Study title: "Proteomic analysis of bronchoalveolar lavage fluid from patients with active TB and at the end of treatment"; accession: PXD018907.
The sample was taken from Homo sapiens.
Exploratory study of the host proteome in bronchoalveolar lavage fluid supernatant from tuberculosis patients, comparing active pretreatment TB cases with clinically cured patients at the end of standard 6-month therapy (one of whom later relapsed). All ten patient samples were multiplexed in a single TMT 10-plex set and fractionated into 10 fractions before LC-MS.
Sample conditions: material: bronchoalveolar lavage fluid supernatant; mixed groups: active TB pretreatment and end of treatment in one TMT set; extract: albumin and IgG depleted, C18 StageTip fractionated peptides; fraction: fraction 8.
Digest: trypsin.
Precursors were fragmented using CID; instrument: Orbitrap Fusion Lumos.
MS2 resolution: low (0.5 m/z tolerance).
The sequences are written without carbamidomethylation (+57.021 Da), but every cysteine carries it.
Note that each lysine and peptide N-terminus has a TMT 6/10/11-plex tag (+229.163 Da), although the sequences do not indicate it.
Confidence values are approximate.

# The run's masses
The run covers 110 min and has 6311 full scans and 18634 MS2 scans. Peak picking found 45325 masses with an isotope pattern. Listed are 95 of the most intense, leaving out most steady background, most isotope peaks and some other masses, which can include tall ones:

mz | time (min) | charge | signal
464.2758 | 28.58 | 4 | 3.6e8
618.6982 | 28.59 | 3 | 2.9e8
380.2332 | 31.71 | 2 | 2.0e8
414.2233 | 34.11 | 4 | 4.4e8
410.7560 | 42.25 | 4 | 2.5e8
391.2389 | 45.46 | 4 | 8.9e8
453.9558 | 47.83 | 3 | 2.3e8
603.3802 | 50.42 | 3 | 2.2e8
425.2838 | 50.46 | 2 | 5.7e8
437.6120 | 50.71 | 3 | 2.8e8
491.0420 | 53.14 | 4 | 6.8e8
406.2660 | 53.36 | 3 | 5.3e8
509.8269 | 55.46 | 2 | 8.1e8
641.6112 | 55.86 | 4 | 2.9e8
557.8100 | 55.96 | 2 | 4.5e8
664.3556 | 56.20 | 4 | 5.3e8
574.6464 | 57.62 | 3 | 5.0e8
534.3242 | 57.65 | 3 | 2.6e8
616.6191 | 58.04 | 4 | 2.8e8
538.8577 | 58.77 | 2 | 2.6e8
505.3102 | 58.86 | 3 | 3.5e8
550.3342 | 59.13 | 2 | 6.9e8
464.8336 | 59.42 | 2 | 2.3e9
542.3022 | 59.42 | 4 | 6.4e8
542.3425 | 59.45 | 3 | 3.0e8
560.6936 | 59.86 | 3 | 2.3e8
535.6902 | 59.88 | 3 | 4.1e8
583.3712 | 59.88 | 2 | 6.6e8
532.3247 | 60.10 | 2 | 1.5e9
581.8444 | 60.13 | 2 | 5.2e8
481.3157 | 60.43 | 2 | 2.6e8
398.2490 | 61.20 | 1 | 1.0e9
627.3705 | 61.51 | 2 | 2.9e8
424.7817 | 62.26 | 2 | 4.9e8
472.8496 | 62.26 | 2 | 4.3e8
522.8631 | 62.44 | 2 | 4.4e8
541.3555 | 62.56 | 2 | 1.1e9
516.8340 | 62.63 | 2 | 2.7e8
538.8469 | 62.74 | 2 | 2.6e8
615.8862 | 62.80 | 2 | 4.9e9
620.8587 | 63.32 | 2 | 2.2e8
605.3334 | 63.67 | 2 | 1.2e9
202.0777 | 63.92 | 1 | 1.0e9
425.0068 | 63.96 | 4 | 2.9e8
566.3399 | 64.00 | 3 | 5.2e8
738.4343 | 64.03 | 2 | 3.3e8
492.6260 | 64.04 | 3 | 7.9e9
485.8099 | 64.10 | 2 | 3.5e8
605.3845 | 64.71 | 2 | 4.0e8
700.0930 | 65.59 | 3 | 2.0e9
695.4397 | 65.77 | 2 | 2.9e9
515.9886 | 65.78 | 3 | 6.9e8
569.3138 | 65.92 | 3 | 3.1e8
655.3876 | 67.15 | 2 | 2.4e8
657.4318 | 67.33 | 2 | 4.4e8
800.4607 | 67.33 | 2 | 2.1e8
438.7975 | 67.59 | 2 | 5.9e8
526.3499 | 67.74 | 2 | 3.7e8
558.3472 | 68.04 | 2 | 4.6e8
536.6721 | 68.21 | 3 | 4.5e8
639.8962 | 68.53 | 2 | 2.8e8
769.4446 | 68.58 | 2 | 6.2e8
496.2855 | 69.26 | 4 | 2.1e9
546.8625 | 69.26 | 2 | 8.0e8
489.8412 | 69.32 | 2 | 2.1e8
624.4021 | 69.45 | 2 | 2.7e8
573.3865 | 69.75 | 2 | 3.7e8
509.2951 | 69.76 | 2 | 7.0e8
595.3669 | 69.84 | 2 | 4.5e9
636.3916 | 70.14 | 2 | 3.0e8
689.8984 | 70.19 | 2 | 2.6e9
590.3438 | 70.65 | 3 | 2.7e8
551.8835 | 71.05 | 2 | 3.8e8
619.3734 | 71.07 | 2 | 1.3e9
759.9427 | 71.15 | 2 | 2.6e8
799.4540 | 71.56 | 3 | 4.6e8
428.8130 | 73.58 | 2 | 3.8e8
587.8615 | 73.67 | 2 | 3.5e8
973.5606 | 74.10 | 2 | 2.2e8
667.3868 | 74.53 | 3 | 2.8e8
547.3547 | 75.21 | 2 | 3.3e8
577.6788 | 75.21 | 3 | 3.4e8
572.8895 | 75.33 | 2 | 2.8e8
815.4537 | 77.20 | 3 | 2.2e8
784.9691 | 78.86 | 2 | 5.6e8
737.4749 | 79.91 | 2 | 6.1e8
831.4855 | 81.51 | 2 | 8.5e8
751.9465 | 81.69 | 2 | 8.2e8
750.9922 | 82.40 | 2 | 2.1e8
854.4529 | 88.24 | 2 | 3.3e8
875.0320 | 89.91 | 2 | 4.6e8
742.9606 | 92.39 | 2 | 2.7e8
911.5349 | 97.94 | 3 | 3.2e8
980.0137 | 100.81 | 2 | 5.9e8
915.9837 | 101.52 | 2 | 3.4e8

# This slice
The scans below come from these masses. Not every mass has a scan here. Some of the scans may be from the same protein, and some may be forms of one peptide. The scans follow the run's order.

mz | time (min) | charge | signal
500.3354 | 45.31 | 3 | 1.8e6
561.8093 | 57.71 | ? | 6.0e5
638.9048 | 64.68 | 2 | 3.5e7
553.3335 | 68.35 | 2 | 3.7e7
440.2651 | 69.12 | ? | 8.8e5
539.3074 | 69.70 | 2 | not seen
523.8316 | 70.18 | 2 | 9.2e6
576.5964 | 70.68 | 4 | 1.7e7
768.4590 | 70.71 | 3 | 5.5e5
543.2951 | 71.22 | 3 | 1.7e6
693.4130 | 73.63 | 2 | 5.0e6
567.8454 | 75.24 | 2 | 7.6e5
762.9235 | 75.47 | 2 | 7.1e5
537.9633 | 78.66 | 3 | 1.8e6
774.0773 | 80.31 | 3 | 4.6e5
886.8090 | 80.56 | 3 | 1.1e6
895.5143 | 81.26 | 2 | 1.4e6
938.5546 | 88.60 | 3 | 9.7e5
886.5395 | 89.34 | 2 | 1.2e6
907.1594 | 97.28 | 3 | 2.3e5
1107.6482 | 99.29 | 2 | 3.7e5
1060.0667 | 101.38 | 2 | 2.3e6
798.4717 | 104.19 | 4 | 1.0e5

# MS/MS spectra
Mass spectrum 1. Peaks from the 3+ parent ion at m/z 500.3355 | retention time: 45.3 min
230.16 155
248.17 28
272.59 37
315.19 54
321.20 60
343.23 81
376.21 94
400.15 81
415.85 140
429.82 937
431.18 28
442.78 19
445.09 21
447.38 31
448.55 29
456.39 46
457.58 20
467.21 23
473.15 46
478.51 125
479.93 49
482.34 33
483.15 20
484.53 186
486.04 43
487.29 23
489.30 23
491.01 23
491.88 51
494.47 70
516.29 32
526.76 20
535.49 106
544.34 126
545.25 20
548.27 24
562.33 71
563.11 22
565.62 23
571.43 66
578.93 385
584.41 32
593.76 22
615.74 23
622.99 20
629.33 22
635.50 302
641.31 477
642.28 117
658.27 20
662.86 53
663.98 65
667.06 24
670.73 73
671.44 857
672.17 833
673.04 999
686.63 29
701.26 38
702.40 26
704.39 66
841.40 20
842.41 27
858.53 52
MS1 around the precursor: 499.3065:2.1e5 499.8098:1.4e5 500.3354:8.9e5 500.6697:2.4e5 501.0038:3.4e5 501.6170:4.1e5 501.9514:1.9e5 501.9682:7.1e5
Leading candidate: LSAKPPAK
Reliability: moderate
Identified fragments: 315.19 = a1 | 321.20 = y4^2+ | 343.23 = b1 | 376.21 = y1 | 429.82 = b4^2+ | 478.51 = b5^2+ | 535.49 = y6^2+ | 544.34 = y3 | 545.25 = y3 13C | 562.33 = b7^2+ | 578.93 = y7^2+ | 641.31 = y4 | 642.28 = y4 13C | 858.53 = b4

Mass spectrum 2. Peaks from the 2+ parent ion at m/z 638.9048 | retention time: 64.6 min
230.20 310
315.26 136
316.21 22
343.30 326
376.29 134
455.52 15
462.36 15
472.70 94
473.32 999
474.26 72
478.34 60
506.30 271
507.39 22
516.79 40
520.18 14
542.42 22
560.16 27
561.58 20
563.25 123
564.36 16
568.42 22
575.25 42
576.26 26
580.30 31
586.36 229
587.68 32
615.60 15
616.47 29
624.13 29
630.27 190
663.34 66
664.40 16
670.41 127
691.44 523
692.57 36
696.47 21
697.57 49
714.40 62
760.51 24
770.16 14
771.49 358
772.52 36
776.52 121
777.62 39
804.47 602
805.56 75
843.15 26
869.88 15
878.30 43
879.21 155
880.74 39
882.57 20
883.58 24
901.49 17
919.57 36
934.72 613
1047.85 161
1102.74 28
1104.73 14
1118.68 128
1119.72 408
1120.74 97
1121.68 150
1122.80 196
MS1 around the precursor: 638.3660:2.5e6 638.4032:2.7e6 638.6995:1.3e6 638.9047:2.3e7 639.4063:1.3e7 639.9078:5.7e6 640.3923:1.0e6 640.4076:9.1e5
Leading candidate: LYGQLPK
Reliability: very high
Identified fragments: 315.26 = a1 | 343.30 = b1 | 376.29 = y1 | 473.32 = y2 | 474.26 = y2 13C | 478.34 = a2 | 506.30 = b2 | 507.39 = b2 13C | 563.25 = b3 | 564.36 = b3 13C | 568.42 = y3-18 | 586.36 = y3 | 691.44 = b4 | 692.57 = b4 13C | 696.47 = y4-18 | 714.40 = y4 | 771.49 = y5 | 772.52 = y5 13C | 776.52 = a5 | 804.47 = b5 | 805.56 = b5 13C | 883.58 = b6-18 | 901.49 = b6 | 934.72 = y6

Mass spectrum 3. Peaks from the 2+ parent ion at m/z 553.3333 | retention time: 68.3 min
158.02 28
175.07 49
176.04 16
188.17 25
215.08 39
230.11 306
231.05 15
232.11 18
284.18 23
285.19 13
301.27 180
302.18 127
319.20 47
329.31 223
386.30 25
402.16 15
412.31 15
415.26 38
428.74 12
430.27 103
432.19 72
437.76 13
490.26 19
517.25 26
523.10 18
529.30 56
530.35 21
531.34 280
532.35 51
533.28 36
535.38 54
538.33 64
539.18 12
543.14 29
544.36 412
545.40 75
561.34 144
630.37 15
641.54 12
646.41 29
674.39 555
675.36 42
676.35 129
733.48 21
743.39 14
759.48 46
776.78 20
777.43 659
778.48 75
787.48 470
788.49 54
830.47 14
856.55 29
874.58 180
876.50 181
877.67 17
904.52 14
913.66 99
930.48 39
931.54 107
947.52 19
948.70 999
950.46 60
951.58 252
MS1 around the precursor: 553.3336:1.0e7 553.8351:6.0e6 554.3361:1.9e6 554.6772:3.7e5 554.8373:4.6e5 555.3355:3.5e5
Leading candidate: VTMLISGR
Reliability: very high
Identified fragments: 158.02 = y1-17 | 175.07 = y1 | 215.08 = y2-17 | 232.11 = y2 | 301.27 = a1 | 319.20 = y3 | 329.31 = b1 | 415.26 = y4-17 | 430.27 = b2 | 432.19 = y4 | 544.36 = p-18^2+ | 561.34 = b3 | 646.41 = a4 | 674.39 = b4 | 675.36 = b4 13C | 676.35 = y6 | 777.43 = y7 | 778.48 = y7 13C | 787.48 = b5 | 788.49 = b5 13C | 856.55 = b6-18 | 874.58 = b6 | 913.66 = b7-18 | 931.54 = b7

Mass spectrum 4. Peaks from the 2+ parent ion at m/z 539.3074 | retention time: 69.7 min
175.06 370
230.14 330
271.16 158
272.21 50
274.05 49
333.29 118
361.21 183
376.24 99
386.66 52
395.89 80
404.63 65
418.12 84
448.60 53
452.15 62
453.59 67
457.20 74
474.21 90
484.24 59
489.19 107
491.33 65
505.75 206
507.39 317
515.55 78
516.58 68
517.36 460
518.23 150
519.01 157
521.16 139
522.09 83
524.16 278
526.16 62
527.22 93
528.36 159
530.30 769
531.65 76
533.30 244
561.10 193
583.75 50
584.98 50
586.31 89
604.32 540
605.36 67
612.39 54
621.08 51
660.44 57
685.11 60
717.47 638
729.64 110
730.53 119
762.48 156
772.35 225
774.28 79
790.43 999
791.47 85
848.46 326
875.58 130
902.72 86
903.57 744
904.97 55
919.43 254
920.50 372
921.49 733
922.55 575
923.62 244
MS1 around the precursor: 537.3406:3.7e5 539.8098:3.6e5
Leading candidate: MGVSWIR
Reliability: very high
Identified fragments: 175.06 = y1 | 271.16 = y2-17 | 333.29 = a1 | 361.21 = b1 | 418.12 = b2 | 457.20 = y3-17 | 474.21 = y3 | 489.19 = a3 | 517.36 = b3 | 518.23 = b3 13C | 530.30 = p-18^2+ | 561.10 = y4 | 586.31 = b4-18 | 604.32 = b4 | 605.36 = b4 13C | 660.44 = y5 | 717.47 = y6 | 772.35 = b5-18 | 790.43 = b5 | 791.47 = b5 13C | 903.57 = b6

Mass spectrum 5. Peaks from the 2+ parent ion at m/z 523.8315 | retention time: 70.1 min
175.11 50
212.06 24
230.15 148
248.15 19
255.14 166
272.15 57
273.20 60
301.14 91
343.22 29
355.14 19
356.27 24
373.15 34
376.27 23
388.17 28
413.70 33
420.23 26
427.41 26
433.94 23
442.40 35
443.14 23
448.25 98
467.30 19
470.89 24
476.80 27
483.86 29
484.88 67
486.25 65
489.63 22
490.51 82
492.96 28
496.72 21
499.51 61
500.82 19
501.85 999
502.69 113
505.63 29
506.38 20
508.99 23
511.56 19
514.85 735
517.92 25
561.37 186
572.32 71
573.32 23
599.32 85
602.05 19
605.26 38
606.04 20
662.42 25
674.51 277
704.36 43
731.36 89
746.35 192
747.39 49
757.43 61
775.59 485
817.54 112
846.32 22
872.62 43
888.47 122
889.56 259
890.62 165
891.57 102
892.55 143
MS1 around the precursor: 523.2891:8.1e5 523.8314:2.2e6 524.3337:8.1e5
Leading candidate: AFLLTPR
Reliability: very high
Identified fragments: 175.11 = y1 | 255.14 = y2-17 | 272.15 = y2 | 273.20 = a1 | 301.14 = b1 | 355.14 = y3-18 | 373.15 = y3 | 420.23 = a2 | 448.25 = b2 | 486.25 = y4 | 514.85 = p-18^2+ | 561.37 = b3 | 599.32 = y5 | 674.51 = b4 | 746.35 = y6 | 747.39 = y6 13C | 757.43 = b5-18 | 775.59 = b5 | 872.62 = b6

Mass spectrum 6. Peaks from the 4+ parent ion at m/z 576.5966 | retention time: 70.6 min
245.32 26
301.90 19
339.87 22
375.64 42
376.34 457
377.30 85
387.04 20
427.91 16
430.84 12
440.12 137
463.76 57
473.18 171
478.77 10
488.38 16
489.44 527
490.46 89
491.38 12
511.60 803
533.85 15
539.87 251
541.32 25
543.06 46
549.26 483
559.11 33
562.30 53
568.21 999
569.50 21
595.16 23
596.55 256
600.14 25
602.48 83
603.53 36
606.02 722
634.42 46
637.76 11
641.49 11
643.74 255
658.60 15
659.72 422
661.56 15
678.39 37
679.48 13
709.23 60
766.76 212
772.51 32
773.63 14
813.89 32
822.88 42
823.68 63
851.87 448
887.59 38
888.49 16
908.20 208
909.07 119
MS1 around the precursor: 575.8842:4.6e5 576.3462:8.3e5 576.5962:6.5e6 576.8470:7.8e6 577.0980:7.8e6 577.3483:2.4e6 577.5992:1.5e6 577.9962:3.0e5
Leading candidate: VVLHPNYHQVDIGLIK
Reliability: very high
Identified fragments: 245.32 = y2^2+ | 339.87 = b4^2+ | 376.34 = y1 | 377.30 = y1 13C | 387.04 = y5^2+ | 440.12 = b9^3+ | 473.18 = b10^3+ | 489.44 = y2 | 490.46 = y2 13C | 511.60 = b11^3+ | 541.32 = b3 | 549.26 = b12^3+ | 568.21 = b13^3+ | 602.48 = y3 | 603.53 = y3 13C | 606.02 = b14^3+ | 643.74 = b15^3+ | 659.72 = b9^2+ or y4 | 678.39 = b4 | 679.48 = b4 13C | 709.23 = b10^2+ | 766.76 = b11^2+ | 772.51 = y5 | 773.63 = y5 13C | 851.87 = b13^2+ | 887.59 = y6 | 888.49 = y6 13C | 908.20 = b14^2+

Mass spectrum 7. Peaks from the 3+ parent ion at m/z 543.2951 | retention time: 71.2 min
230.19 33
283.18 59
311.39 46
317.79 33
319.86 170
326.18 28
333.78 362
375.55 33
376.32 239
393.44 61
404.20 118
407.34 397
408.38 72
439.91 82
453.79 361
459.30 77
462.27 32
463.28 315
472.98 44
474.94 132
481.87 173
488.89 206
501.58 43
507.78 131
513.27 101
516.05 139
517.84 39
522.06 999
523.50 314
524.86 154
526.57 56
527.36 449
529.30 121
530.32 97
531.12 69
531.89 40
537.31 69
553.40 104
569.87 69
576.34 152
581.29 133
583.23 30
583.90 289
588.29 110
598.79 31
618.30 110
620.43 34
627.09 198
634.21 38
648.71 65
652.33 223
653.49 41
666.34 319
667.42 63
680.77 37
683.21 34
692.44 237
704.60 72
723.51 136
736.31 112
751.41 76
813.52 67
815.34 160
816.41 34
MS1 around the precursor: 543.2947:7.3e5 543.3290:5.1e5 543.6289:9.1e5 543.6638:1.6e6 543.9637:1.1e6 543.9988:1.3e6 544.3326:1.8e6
Leading candidate: WLHFYEM(ox)K
Reliability: very high
Identified fragments: 333.78 = b3^2+ | 376.32 = y1 | 407.34 = b4^2+ | 481.87 = y5^2+ | 488.89 = b5^2+ | 529.30 = b2 | 553.40 = b6^2+ | 627.09 = b7^2+ | 652.33 = y3 | 653.49 = y3 13C | 666.34 = b3 | 667.42 = b3 13C | 813.52 = b4 | 815.34 = y4 | 816.41 = y4 13C

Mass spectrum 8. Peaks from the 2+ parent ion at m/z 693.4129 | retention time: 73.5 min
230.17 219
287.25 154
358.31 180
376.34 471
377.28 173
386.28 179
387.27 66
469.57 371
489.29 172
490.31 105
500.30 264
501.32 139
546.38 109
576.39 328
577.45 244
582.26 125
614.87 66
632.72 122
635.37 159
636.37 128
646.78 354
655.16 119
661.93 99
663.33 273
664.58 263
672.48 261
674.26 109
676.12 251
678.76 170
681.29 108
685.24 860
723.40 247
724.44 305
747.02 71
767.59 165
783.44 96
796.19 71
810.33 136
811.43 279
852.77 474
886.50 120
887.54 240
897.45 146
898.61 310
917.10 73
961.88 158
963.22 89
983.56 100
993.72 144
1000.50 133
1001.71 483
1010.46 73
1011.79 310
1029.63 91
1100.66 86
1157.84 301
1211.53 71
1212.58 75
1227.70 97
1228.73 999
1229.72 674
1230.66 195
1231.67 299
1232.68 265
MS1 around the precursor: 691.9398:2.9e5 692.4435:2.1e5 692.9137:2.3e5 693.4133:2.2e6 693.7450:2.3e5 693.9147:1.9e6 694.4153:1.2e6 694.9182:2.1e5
Leading candidate: GVNYFSIK
Reliability: very high
Identified fragments: 287.25 = b1 | 358.31 = a2 or y1-18 | 376.34 = y1 | 377.28 = y1 13C | 386.28 = b2 | 387.27 = b2 13C | 489.29 = y2 | 500.30 = b3 | 576.39 = y3 | 635.37 = a4 | 663.33 = b4 | 685.24 = p-17^2+ | 723.40 = y4 | 810.33 = b5 | 886.50 = y5 | 897.45 = b6 | 983.56 = y6-17 | 1000.50 = y6 | 1010.46 = b7

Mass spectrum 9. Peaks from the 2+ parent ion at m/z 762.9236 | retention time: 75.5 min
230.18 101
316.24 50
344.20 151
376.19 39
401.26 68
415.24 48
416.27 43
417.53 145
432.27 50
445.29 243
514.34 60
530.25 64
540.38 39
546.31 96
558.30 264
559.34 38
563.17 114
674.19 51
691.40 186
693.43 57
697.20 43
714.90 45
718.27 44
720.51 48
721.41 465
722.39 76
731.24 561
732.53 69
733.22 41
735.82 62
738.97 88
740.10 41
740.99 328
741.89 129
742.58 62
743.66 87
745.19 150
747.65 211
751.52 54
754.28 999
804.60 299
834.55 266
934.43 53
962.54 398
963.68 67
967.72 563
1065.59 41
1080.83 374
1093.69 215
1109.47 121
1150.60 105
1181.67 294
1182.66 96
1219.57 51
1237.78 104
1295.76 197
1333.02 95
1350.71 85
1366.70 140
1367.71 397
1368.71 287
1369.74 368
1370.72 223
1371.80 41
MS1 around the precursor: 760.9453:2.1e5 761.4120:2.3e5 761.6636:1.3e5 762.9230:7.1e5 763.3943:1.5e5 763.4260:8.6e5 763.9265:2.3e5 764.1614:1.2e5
Leading candidate: NTLYLQMGSLR
Reliability: very high
Identified fragments: 316.24 = a1 | 344.20 = b1 | 415.24 = y4-17 | 432.27 = y4 | 445.29 = b2 | 530.25 = a3 | 540.38 = b3-18 | 546.31 = y5-17 | 558.30 = b3 | 559.34 = b3 13C | 691.40 = y6 | 693.43 = a4 | 721.41 = b4 | 722.39 = b4 13C | 754.28 = p-18^2+ | 804.60 = y7 | 834.55 = b5 | 962.54 = b6 | 963.68 = b6 13C | 967.72 = y8 | 1065.59 = a7 | 1080.83 = y9 | 1093.69 = b7 | 1150.60 = b8 | 1181.67 = y10 | 1182.66 = y10 13C | 1219.57 = b9-18 | 1237.78 = b9 | 1350.71 = b10

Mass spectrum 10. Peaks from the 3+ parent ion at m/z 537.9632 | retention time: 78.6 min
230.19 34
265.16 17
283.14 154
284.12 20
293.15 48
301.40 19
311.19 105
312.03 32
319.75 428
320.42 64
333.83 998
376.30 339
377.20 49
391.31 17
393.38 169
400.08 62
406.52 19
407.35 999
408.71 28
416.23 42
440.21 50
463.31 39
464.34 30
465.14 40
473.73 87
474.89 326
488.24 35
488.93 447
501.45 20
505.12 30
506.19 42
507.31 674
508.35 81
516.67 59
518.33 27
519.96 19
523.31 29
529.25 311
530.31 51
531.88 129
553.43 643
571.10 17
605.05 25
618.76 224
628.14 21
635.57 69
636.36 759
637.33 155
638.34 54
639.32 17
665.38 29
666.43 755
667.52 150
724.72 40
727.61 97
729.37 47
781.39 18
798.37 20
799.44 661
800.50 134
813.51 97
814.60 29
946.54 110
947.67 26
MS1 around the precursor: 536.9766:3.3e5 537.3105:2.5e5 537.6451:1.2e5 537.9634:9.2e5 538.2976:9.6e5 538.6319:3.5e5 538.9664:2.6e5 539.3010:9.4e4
Against scan 7, this peptide measures about 16.00 Da lighter. Recurring here: that scan's b2, b3, b3^2+, b4, b4^2+, b5^2+, b6^2+ and y1. Moved by the same mass, divided by the ion's charge: that scan's b7^2+ to 618.76, y3 to 636.36, y4 to 799.44, y5^2+ to 473.73.
Leading candidate: WLHFYEMK
Reliability: very high
Identified fragments: 333.83 = b3^2+ | 376.30 = y1 | 377.20 = y1 13C | 407.35 = b4^2+ | 416.23 = b1 | 473.73 = y5^2+ | 488.93 = b5^2+ | 501.45 = a2 | 507.31 = y2 | 508.35 = y2 13C | 529.25 = b2 | 530.31 = b2 13C | 531.88 = p-18^3+ | 553.43 = b6^2+ | 618.76 = b7^2+ | 636.36 = y3 | 637.33 = y3 13C | 666.43 = b3 | 667.52 = b3 13C | 799.44 = y4 | 800.50 = y4 13C | 813.51 = b4 | 814.60 = b4 13C | 946.54 = y5 | 947.67 = y5 13C

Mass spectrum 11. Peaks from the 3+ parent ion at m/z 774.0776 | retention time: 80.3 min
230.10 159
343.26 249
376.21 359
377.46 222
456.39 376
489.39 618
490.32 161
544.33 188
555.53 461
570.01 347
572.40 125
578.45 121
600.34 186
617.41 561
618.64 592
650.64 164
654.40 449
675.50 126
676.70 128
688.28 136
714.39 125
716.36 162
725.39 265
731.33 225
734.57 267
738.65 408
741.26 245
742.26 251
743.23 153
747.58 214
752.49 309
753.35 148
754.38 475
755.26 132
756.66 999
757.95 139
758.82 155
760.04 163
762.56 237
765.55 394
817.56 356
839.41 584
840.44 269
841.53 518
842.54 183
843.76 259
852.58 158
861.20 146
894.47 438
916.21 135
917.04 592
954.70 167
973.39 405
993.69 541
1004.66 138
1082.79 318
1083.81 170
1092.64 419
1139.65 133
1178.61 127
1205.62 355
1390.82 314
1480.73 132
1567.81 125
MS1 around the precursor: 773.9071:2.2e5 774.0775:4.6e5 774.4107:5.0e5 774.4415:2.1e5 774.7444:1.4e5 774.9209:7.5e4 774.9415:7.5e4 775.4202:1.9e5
Leading candidate: SFNCTPIEGMLSHQLK
Reliability: very high
Identified fragments: 376.21 = y1 | 489.39 = y2 | 490.32 = y2 13C | 578.45 = b3 | 600.34 = y3-17 | 617.41 = y3 | 618.64 = b9^2+ | 731.33 = b11-18^2+ | 741.26 = y11^2+ | 754.38 = y4 | 755.26 = y4 13C | 839.41 = b5 | 840.44 = b5 13C | 841.53 = y5 | 842.54 = y5 13C | 852.58 = b13^2+ | 954.70 = y6 | 973.39 = b15^2+ | 1178.61 = b8

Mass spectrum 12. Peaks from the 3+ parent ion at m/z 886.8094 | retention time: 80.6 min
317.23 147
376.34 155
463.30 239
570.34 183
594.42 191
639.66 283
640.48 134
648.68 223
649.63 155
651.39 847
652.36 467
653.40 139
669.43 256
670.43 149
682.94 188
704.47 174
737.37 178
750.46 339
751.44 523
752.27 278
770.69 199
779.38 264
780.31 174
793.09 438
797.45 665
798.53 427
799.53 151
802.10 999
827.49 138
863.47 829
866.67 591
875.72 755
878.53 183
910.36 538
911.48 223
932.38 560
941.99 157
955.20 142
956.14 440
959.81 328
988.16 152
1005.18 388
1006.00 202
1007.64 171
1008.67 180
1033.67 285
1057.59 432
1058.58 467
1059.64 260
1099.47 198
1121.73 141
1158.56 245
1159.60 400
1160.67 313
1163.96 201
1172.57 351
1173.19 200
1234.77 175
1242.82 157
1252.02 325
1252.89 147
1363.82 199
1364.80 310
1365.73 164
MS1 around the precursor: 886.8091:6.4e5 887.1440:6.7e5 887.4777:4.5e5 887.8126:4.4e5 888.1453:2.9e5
Leading candidate: SPVGVQPILNEHTFCVGMSK
Reliability: very high
Identified fragments: 317.23 = b1 | 376.34 = y1 | 463.30 = y2 | 570.34 = b4 | 594.42 = y3 | 651.39 = y4 | 652.36 = y4 13C | 669.43 = b5 | 750.46 = y5 | 779.38 = b6-18 | 797.45 = b6 | 798.53 = b6 13C | 910.36 = y6 | 911.48 = y6 13C | 955.20 = b15^2+ | 1007.64 = b8 | 1057.59 = y7 | 1158.56 = y8 | 1234.77 = b10 | 1363.82 = b11

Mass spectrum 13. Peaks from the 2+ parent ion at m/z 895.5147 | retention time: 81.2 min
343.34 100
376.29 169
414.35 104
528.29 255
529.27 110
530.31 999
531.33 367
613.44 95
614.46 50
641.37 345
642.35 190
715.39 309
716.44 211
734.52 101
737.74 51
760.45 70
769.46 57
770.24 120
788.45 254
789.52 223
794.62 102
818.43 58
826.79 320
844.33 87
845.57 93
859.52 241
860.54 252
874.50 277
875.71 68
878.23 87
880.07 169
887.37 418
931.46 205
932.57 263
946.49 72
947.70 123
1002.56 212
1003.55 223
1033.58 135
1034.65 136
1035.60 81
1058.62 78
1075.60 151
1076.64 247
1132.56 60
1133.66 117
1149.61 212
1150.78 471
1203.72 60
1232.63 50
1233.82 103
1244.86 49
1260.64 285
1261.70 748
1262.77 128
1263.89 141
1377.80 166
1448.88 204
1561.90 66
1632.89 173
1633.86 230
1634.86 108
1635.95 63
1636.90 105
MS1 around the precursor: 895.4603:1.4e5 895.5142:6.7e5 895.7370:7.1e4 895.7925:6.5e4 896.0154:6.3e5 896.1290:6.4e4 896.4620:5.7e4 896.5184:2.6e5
Leading candidate: LANLFASEGQPGK
Reliability: very high
Identified fragments: 343.34 = b1 | 376.29 = y1 | 414.35 = b2 | 528.29 = b3 | 529.27 = b3 13C | 530.31 = y3 | 531.33 = y3 13C | 613.44 = a4 | 641.37 = b4 | 642.35 = b4 13C | 715.39 = y5 | 760.45 = a5 | 788.45 = b5 | 844.33 = y6 | 859.52 = b6 | 887.37 = p-17^2+ | 931.46 = y7 | 946.49 = b7 | 1002.56 = y8 | 1058.62 = b8-17 | 1075.60 = b8 | 1149.61 = y9 | 1232.63 = a10 | 1260.64 = b10

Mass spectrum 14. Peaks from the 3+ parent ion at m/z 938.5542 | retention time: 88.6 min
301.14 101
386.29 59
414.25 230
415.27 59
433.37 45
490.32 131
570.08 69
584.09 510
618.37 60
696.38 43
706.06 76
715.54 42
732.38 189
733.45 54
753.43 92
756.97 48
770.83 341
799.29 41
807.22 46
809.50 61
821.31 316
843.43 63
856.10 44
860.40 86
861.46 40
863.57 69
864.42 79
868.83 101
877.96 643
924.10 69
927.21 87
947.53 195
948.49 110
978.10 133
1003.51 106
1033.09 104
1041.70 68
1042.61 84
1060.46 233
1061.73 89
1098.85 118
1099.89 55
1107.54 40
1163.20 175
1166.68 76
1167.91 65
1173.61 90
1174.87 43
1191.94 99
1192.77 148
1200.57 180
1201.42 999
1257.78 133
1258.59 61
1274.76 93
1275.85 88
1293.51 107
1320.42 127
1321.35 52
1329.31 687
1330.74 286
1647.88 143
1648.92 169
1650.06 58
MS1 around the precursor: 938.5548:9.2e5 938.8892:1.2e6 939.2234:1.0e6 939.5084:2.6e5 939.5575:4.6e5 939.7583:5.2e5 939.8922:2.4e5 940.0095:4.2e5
Leading candidate: ALPGQLKPFETLLSQNQGGK
Reliability: very high
Identified fragments: 301.14 = b1 | 386.29 = a2 | 414.25 = b2 | 433.37 = y2 | 490.32 = y3 | 584.09 = b7^2+ | 618.37 = y4 | 696.38 = b5 | 706.06 = b9^2+ | 732.38 = y5 | 733.45 = y5 13C | 770.83 = b10^2+ | 809.50 = b6 | 821.31 = b11^2+ | 843.43 = y6-17 | 860.40 = y6 | 861.46 = y6 13C | 877.96 = b12^2+ | 947.53 = y7 | 948.49 = y7 13C | 1003.51 = y14^2+ | 1033.09 = b15-17^2+ or b15-18^2+ | 1041.70 = b15^2+ | 1042.61 = y8-18 | 1060.46 = y8 | 1098.85 = b16^2+ | 1166.68 = b7 | 1173.61 = y9 | 1200.57 = y18^2+ | 1274.76 = y10 | 1275.85 = y10 13C | 1647.88 = y13 | 1648.92 = y13 13C

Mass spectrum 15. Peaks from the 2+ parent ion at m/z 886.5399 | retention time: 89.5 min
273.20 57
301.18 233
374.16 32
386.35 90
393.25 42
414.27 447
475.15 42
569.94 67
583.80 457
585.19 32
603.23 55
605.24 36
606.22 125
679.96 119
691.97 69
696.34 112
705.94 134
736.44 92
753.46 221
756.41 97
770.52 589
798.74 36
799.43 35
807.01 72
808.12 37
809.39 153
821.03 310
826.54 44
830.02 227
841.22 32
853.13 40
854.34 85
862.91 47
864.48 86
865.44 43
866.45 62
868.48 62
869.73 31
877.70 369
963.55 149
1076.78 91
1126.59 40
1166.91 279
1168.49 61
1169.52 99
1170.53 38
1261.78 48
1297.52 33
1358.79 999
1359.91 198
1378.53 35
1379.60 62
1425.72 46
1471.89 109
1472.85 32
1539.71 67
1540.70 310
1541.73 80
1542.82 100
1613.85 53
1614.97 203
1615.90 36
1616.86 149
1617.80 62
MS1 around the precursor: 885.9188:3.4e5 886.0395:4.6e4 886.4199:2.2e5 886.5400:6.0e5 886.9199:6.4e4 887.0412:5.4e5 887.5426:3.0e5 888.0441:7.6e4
Relative to scan 14, this peptide measures about 1041.58 Da lighter. Shared peaks include that scan's b2, b5, b6, b7, b7^2+, b9^2+, b10^2+ and b11^2+. Shifted by that mass, divided by the ion's charge: scan 14's y13 to 606.22 (y5 here), y18^2+ to 679.96 (y10^2+ here).
Leading candidate: ALPGQLKPFETL
Reliability: very high
Identified fragments: 273.20 = a1 | 301.18 = b1 | 386.35 = a2 | 414.27 = b2 | 583.80 = b7^2+ | 606.22 = y5 | 679.96 = y10^2+ | 696.34 = b5 | 705.94 = b9^2+ | 736.44 = y11^2+ | 770.52 = b10^2+ | 809.39 = b6 | 821.03 = b11^2+ | 877.70 = p-18^2+ | 963.55 = y6 | 1076.78 = y7 | 1166.91 = b7 | 1261.78 = y9 | 1358.79 = y10 | 1359.91 = y10 13C | 1471.89 = y11 | 1472.85 = y11 13C

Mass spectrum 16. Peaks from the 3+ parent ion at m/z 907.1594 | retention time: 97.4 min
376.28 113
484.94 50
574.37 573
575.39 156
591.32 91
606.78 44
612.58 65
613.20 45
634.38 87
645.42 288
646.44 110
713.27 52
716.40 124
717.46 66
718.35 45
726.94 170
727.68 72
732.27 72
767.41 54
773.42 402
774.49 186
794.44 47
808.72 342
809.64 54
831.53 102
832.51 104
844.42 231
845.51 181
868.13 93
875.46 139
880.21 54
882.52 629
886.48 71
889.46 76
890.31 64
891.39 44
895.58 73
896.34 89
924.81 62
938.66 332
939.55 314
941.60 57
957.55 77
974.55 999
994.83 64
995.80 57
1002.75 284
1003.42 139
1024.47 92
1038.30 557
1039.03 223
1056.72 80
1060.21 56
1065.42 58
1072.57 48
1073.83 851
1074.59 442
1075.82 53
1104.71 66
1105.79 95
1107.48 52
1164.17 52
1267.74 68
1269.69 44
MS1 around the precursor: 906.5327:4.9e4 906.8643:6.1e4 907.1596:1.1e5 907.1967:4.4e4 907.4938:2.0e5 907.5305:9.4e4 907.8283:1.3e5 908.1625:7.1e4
Leading candidate: EFPEVHLGQWYFIAGAAPTK
Reliability: very high
Identified fragments: 376.28 = y1 | 484.94 = b6^2+ | 574.37 = y3 | 575.39 = y3 13C | 634.38 = y10^2+ | 645.42 = y4 | 646.44 = y4 13C | 716.40 = y5 | 717.46 = y5 13C | 726.94 = b10^2+ | 732.27 = b4 | 773.42 = y6 | 774.49 = y6 13C | 808.72 = b11^2+ | 831.53 = b5 | 844.42 = y7 | 938.66 = b13^2+ | 957.55 = y8 | 1002.75 = b15^2+ | 1038.30 = b16^2+ | 1073.83 = b17^2+ | 1104.71 = y9 | 1267.74 = y10

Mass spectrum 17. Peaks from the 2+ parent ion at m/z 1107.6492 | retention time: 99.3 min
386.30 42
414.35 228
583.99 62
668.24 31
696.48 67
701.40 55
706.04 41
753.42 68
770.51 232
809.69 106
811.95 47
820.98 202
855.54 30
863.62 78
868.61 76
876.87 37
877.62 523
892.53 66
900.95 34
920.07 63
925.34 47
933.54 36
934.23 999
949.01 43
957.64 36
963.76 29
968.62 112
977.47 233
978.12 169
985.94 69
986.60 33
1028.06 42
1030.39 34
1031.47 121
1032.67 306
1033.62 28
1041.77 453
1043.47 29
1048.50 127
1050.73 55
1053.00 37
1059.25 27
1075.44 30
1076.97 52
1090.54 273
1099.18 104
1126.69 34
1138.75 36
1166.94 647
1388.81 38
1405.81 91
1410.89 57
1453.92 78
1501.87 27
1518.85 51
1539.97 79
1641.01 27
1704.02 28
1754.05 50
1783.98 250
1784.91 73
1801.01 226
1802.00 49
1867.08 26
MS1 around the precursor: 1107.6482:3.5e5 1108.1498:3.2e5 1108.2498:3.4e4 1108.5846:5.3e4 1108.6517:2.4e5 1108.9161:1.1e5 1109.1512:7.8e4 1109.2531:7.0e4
Relative to scan 15, this peptide measures about 442.22 Da heavier. Recurring here: that scan's b2, b5, b6, b7, b10^2+ and b11^2+. Moved by the same mass: that scan's y5 to 1048.50 (y9 here), y6 to 1405.81 (y10 here), y7 to 1518.85 (y11 here), y9 to 1704.02 (y13 here), y10 to 1801.01 (y14 here).
Leading candidate: ALPGQLKPFETLLSQN
Reliability: very high
Identified fragments: 386.30 = a2 | 414.35 = b2 | 696.48 = b5 | 770.51 = b10^2+ | 809.69 = b6 | 820.98 = b11^2+ | 877.62 = b12^2+ | 900.95 = y14^2+ | 933.54 = y8-18 | 934.23 = b13^2+ | 957.64 = y15^2+ | 968.62 = b14-18^2+ | 1031.47 = y9-17 | 1032.67 = b15-18^2+ | 1041.77 = b15^2+ | 1048.50 = y9 | 1138.75 = a7 | 1166.94 = b7 | 1388.81 = y10-17 | 1405.81 = y10 | 1410.89 = b9 | 1501.87 = y11-17 | 1518.85 = y11 | 1539.97 = b10 | 1641.01 = b11 | 1704.02 = y13 | 1754.05 = b12 | 1783.98 = y14-17 | 1784.91 = y14-17 13C | 1801.01 = y14 | 1802.00 = y14 13C | 1867.08 = b13

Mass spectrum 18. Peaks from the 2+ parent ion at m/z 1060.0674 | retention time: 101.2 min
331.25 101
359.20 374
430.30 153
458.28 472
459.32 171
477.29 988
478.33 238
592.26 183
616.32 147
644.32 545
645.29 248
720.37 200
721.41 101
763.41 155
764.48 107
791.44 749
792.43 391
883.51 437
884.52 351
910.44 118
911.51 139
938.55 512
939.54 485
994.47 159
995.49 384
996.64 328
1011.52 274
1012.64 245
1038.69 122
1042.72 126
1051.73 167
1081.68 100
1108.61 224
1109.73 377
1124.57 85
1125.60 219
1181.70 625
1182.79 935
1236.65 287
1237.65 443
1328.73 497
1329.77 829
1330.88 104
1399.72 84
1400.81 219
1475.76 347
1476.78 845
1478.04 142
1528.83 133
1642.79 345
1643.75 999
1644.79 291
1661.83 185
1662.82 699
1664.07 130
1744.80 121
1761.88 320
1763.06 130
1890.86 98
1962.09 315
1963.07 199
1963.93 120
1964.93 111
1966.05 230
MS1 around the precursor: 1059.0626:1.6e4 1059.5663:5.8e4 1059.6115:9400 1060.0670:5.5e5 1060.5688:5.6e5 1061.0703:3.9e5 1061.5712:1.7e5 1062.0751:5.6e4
Leading candidate: EVWFFGLQYQDTK
Reliability: very high
Identified fragments: 331.25 = a1 | 359.20 = b1 | 430.30 = a2 | 458.28 = b2 | 477.29 = y2 | 478.33 = y2 13C | 592.26 = y3 | 616.32 = a3 | 644.32 = b3 | 645.29 = b3 13C | 720.37 = y4 | 721.41 = y4 13C | 763.41 = a4 | 791.44 = b4 | 792.43 = b4 13C | 883.51 = y5 | 910.44 = a5 | 938.55 = b5 | 994.47 = y6-17 | 995.49 = b6 | 1011.52 = y6 | 1108.61 = b7 | 1124.57 = y7 | 1181.70 = y8 | 1236.65 = b8 | 1328.73 = y9 | 1399.72 = b9 | 1475.76 = y10 | 1642.79 = b11 | 1661.83 = y11

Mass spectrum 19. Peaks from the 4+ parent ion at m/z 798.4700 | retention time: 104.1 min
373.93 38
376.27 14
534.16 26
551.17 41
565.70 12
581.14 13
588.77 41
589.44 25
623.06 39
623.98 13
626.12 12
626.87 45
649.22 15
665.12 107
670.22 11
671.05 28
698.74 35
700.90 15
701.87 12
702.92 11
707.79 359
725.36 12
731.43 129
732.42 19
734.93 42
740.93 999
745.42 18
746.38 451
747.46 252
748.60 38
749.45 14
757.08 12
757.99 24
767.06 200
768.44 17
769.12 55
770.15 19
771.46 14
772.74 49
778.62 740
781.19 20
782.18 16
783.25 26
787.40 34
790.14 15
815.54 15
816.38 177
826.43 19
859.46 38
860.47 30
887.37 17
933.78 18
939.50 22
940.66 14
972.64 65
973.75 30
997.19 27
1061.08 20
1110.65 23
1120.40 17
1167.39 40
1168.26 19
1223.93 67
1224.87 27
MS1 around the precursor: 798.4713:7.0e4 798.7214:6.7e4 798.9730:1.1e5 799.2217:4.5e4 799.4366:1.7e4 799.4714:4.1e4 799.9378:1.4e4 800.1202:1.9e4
Leading candidate: KDIVTNN(deam)GVIHLIDQVLIPDSAK
Reliability: moderate
Alternatives: KDIVTN(deam)NGVIHLIDQVLIPDSAK [very low]
Too few site-determining ions to place the modification firmly.
Identified fragments for the first candidate: 534.16 = y3 | 623.06 = b7^2+ | 665.12 = b14^3+ | 707.79 = b15^3+ | 740.93 = b16^3+ | 746.38 = y5 | 747.46 = y5 13C | 778.62 = b17^3+ | 859.46 = y6 | 972.64 = y7 | 973.75 = y7 13C

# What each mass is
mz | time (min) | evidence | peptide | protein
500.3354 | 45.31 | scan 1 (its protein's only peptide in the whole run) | LSAKPPAK (uncertain) | HMGN1, if the peptide is right (rests on one peptide)
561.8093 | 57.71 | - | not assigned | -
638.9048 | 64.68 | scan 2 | LYGQLPK | GSTP1
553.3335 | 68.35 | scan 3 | VTMLISGR | LCN1
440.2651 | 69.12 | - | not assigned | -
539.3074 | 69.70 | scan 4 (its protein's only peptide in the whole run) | MGVSWIR | IGHV2-26 (rests on one peptide)
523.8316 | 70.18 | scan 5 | AFLLTPR | APOM
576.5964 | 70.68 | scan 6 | VVLHPNYHQVDIGLIK | HPR
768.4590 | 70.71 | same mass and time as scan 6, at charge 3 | VVLHPNYHQVDIGLIK | HPR
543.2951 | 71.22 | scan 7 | WLHFYEM(ox)K | C11orf54
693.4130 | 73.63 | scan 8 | GVNYFSIK | MSN
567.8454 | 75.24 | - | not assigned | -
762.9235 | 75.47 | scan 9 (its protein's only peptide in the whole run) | NTLYLQMGSLR | IGHV3-64 (rests on one peptide)
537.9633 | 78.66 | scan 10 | WLHFYEMK | C11orf54
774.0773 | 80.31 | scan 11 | SFNCTPIEGMLSHQLK | PA2G4
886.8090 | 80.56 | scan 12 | SPVGVQPILNEHTFCVGMSK | HPR
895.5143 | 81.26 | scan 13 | LANLFASEGQPGK | C11orf54
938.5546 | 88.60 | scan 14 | ALPGQLKPFETLLSQNQGGK | GSTP1
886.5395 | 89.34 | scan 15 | ALPGQLKPFETL | GSTP1
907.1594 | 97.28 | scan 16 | EFPEVHLGQWYFIAGAAPTK | APOM
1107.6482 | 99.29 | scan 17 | ALPGQLKPFETLLSQN | GSTP1
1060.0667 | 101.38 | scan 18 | EVWFFGLQYQDTK | MSN
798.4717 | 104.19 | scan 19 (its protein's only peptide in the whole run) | KDIVTNN(deam)GVIHLIDQVLIPDSAK (site uncertain) | POSTN (rests on one peptide)

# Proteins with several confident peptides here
- Scans 2, 14, 15 and 17: 4 peptides of Glutathione S-transferase P (GSTP1, P09211). These scans cover residues 49-55 and 122-141 of its 210 residues.
- Scans 5 and 16: 2 peptides of Apolipoprotein M (APOM, O95445). These scans cover residues 38-57 and 172-178 of its 188 residues.
- Scans 6 and 12: 2 peptides of Haptoglobin-related protein (HPR, P00739). These scans cover residues 178-193 and 268-287 of its 348 residues.
- Scans 7, 10 and 13: 2 peptides of Ester hydrolase C11orf54 (C11orf54, Q9H0W9). These scans cover residues 157-169 and 237-244 of its 315 residues.
- Scans 8 and 18: 2 peptides of Moesin (MSN, P26038). These scans cover residues 41-53 and 202-209 of its 577 residues.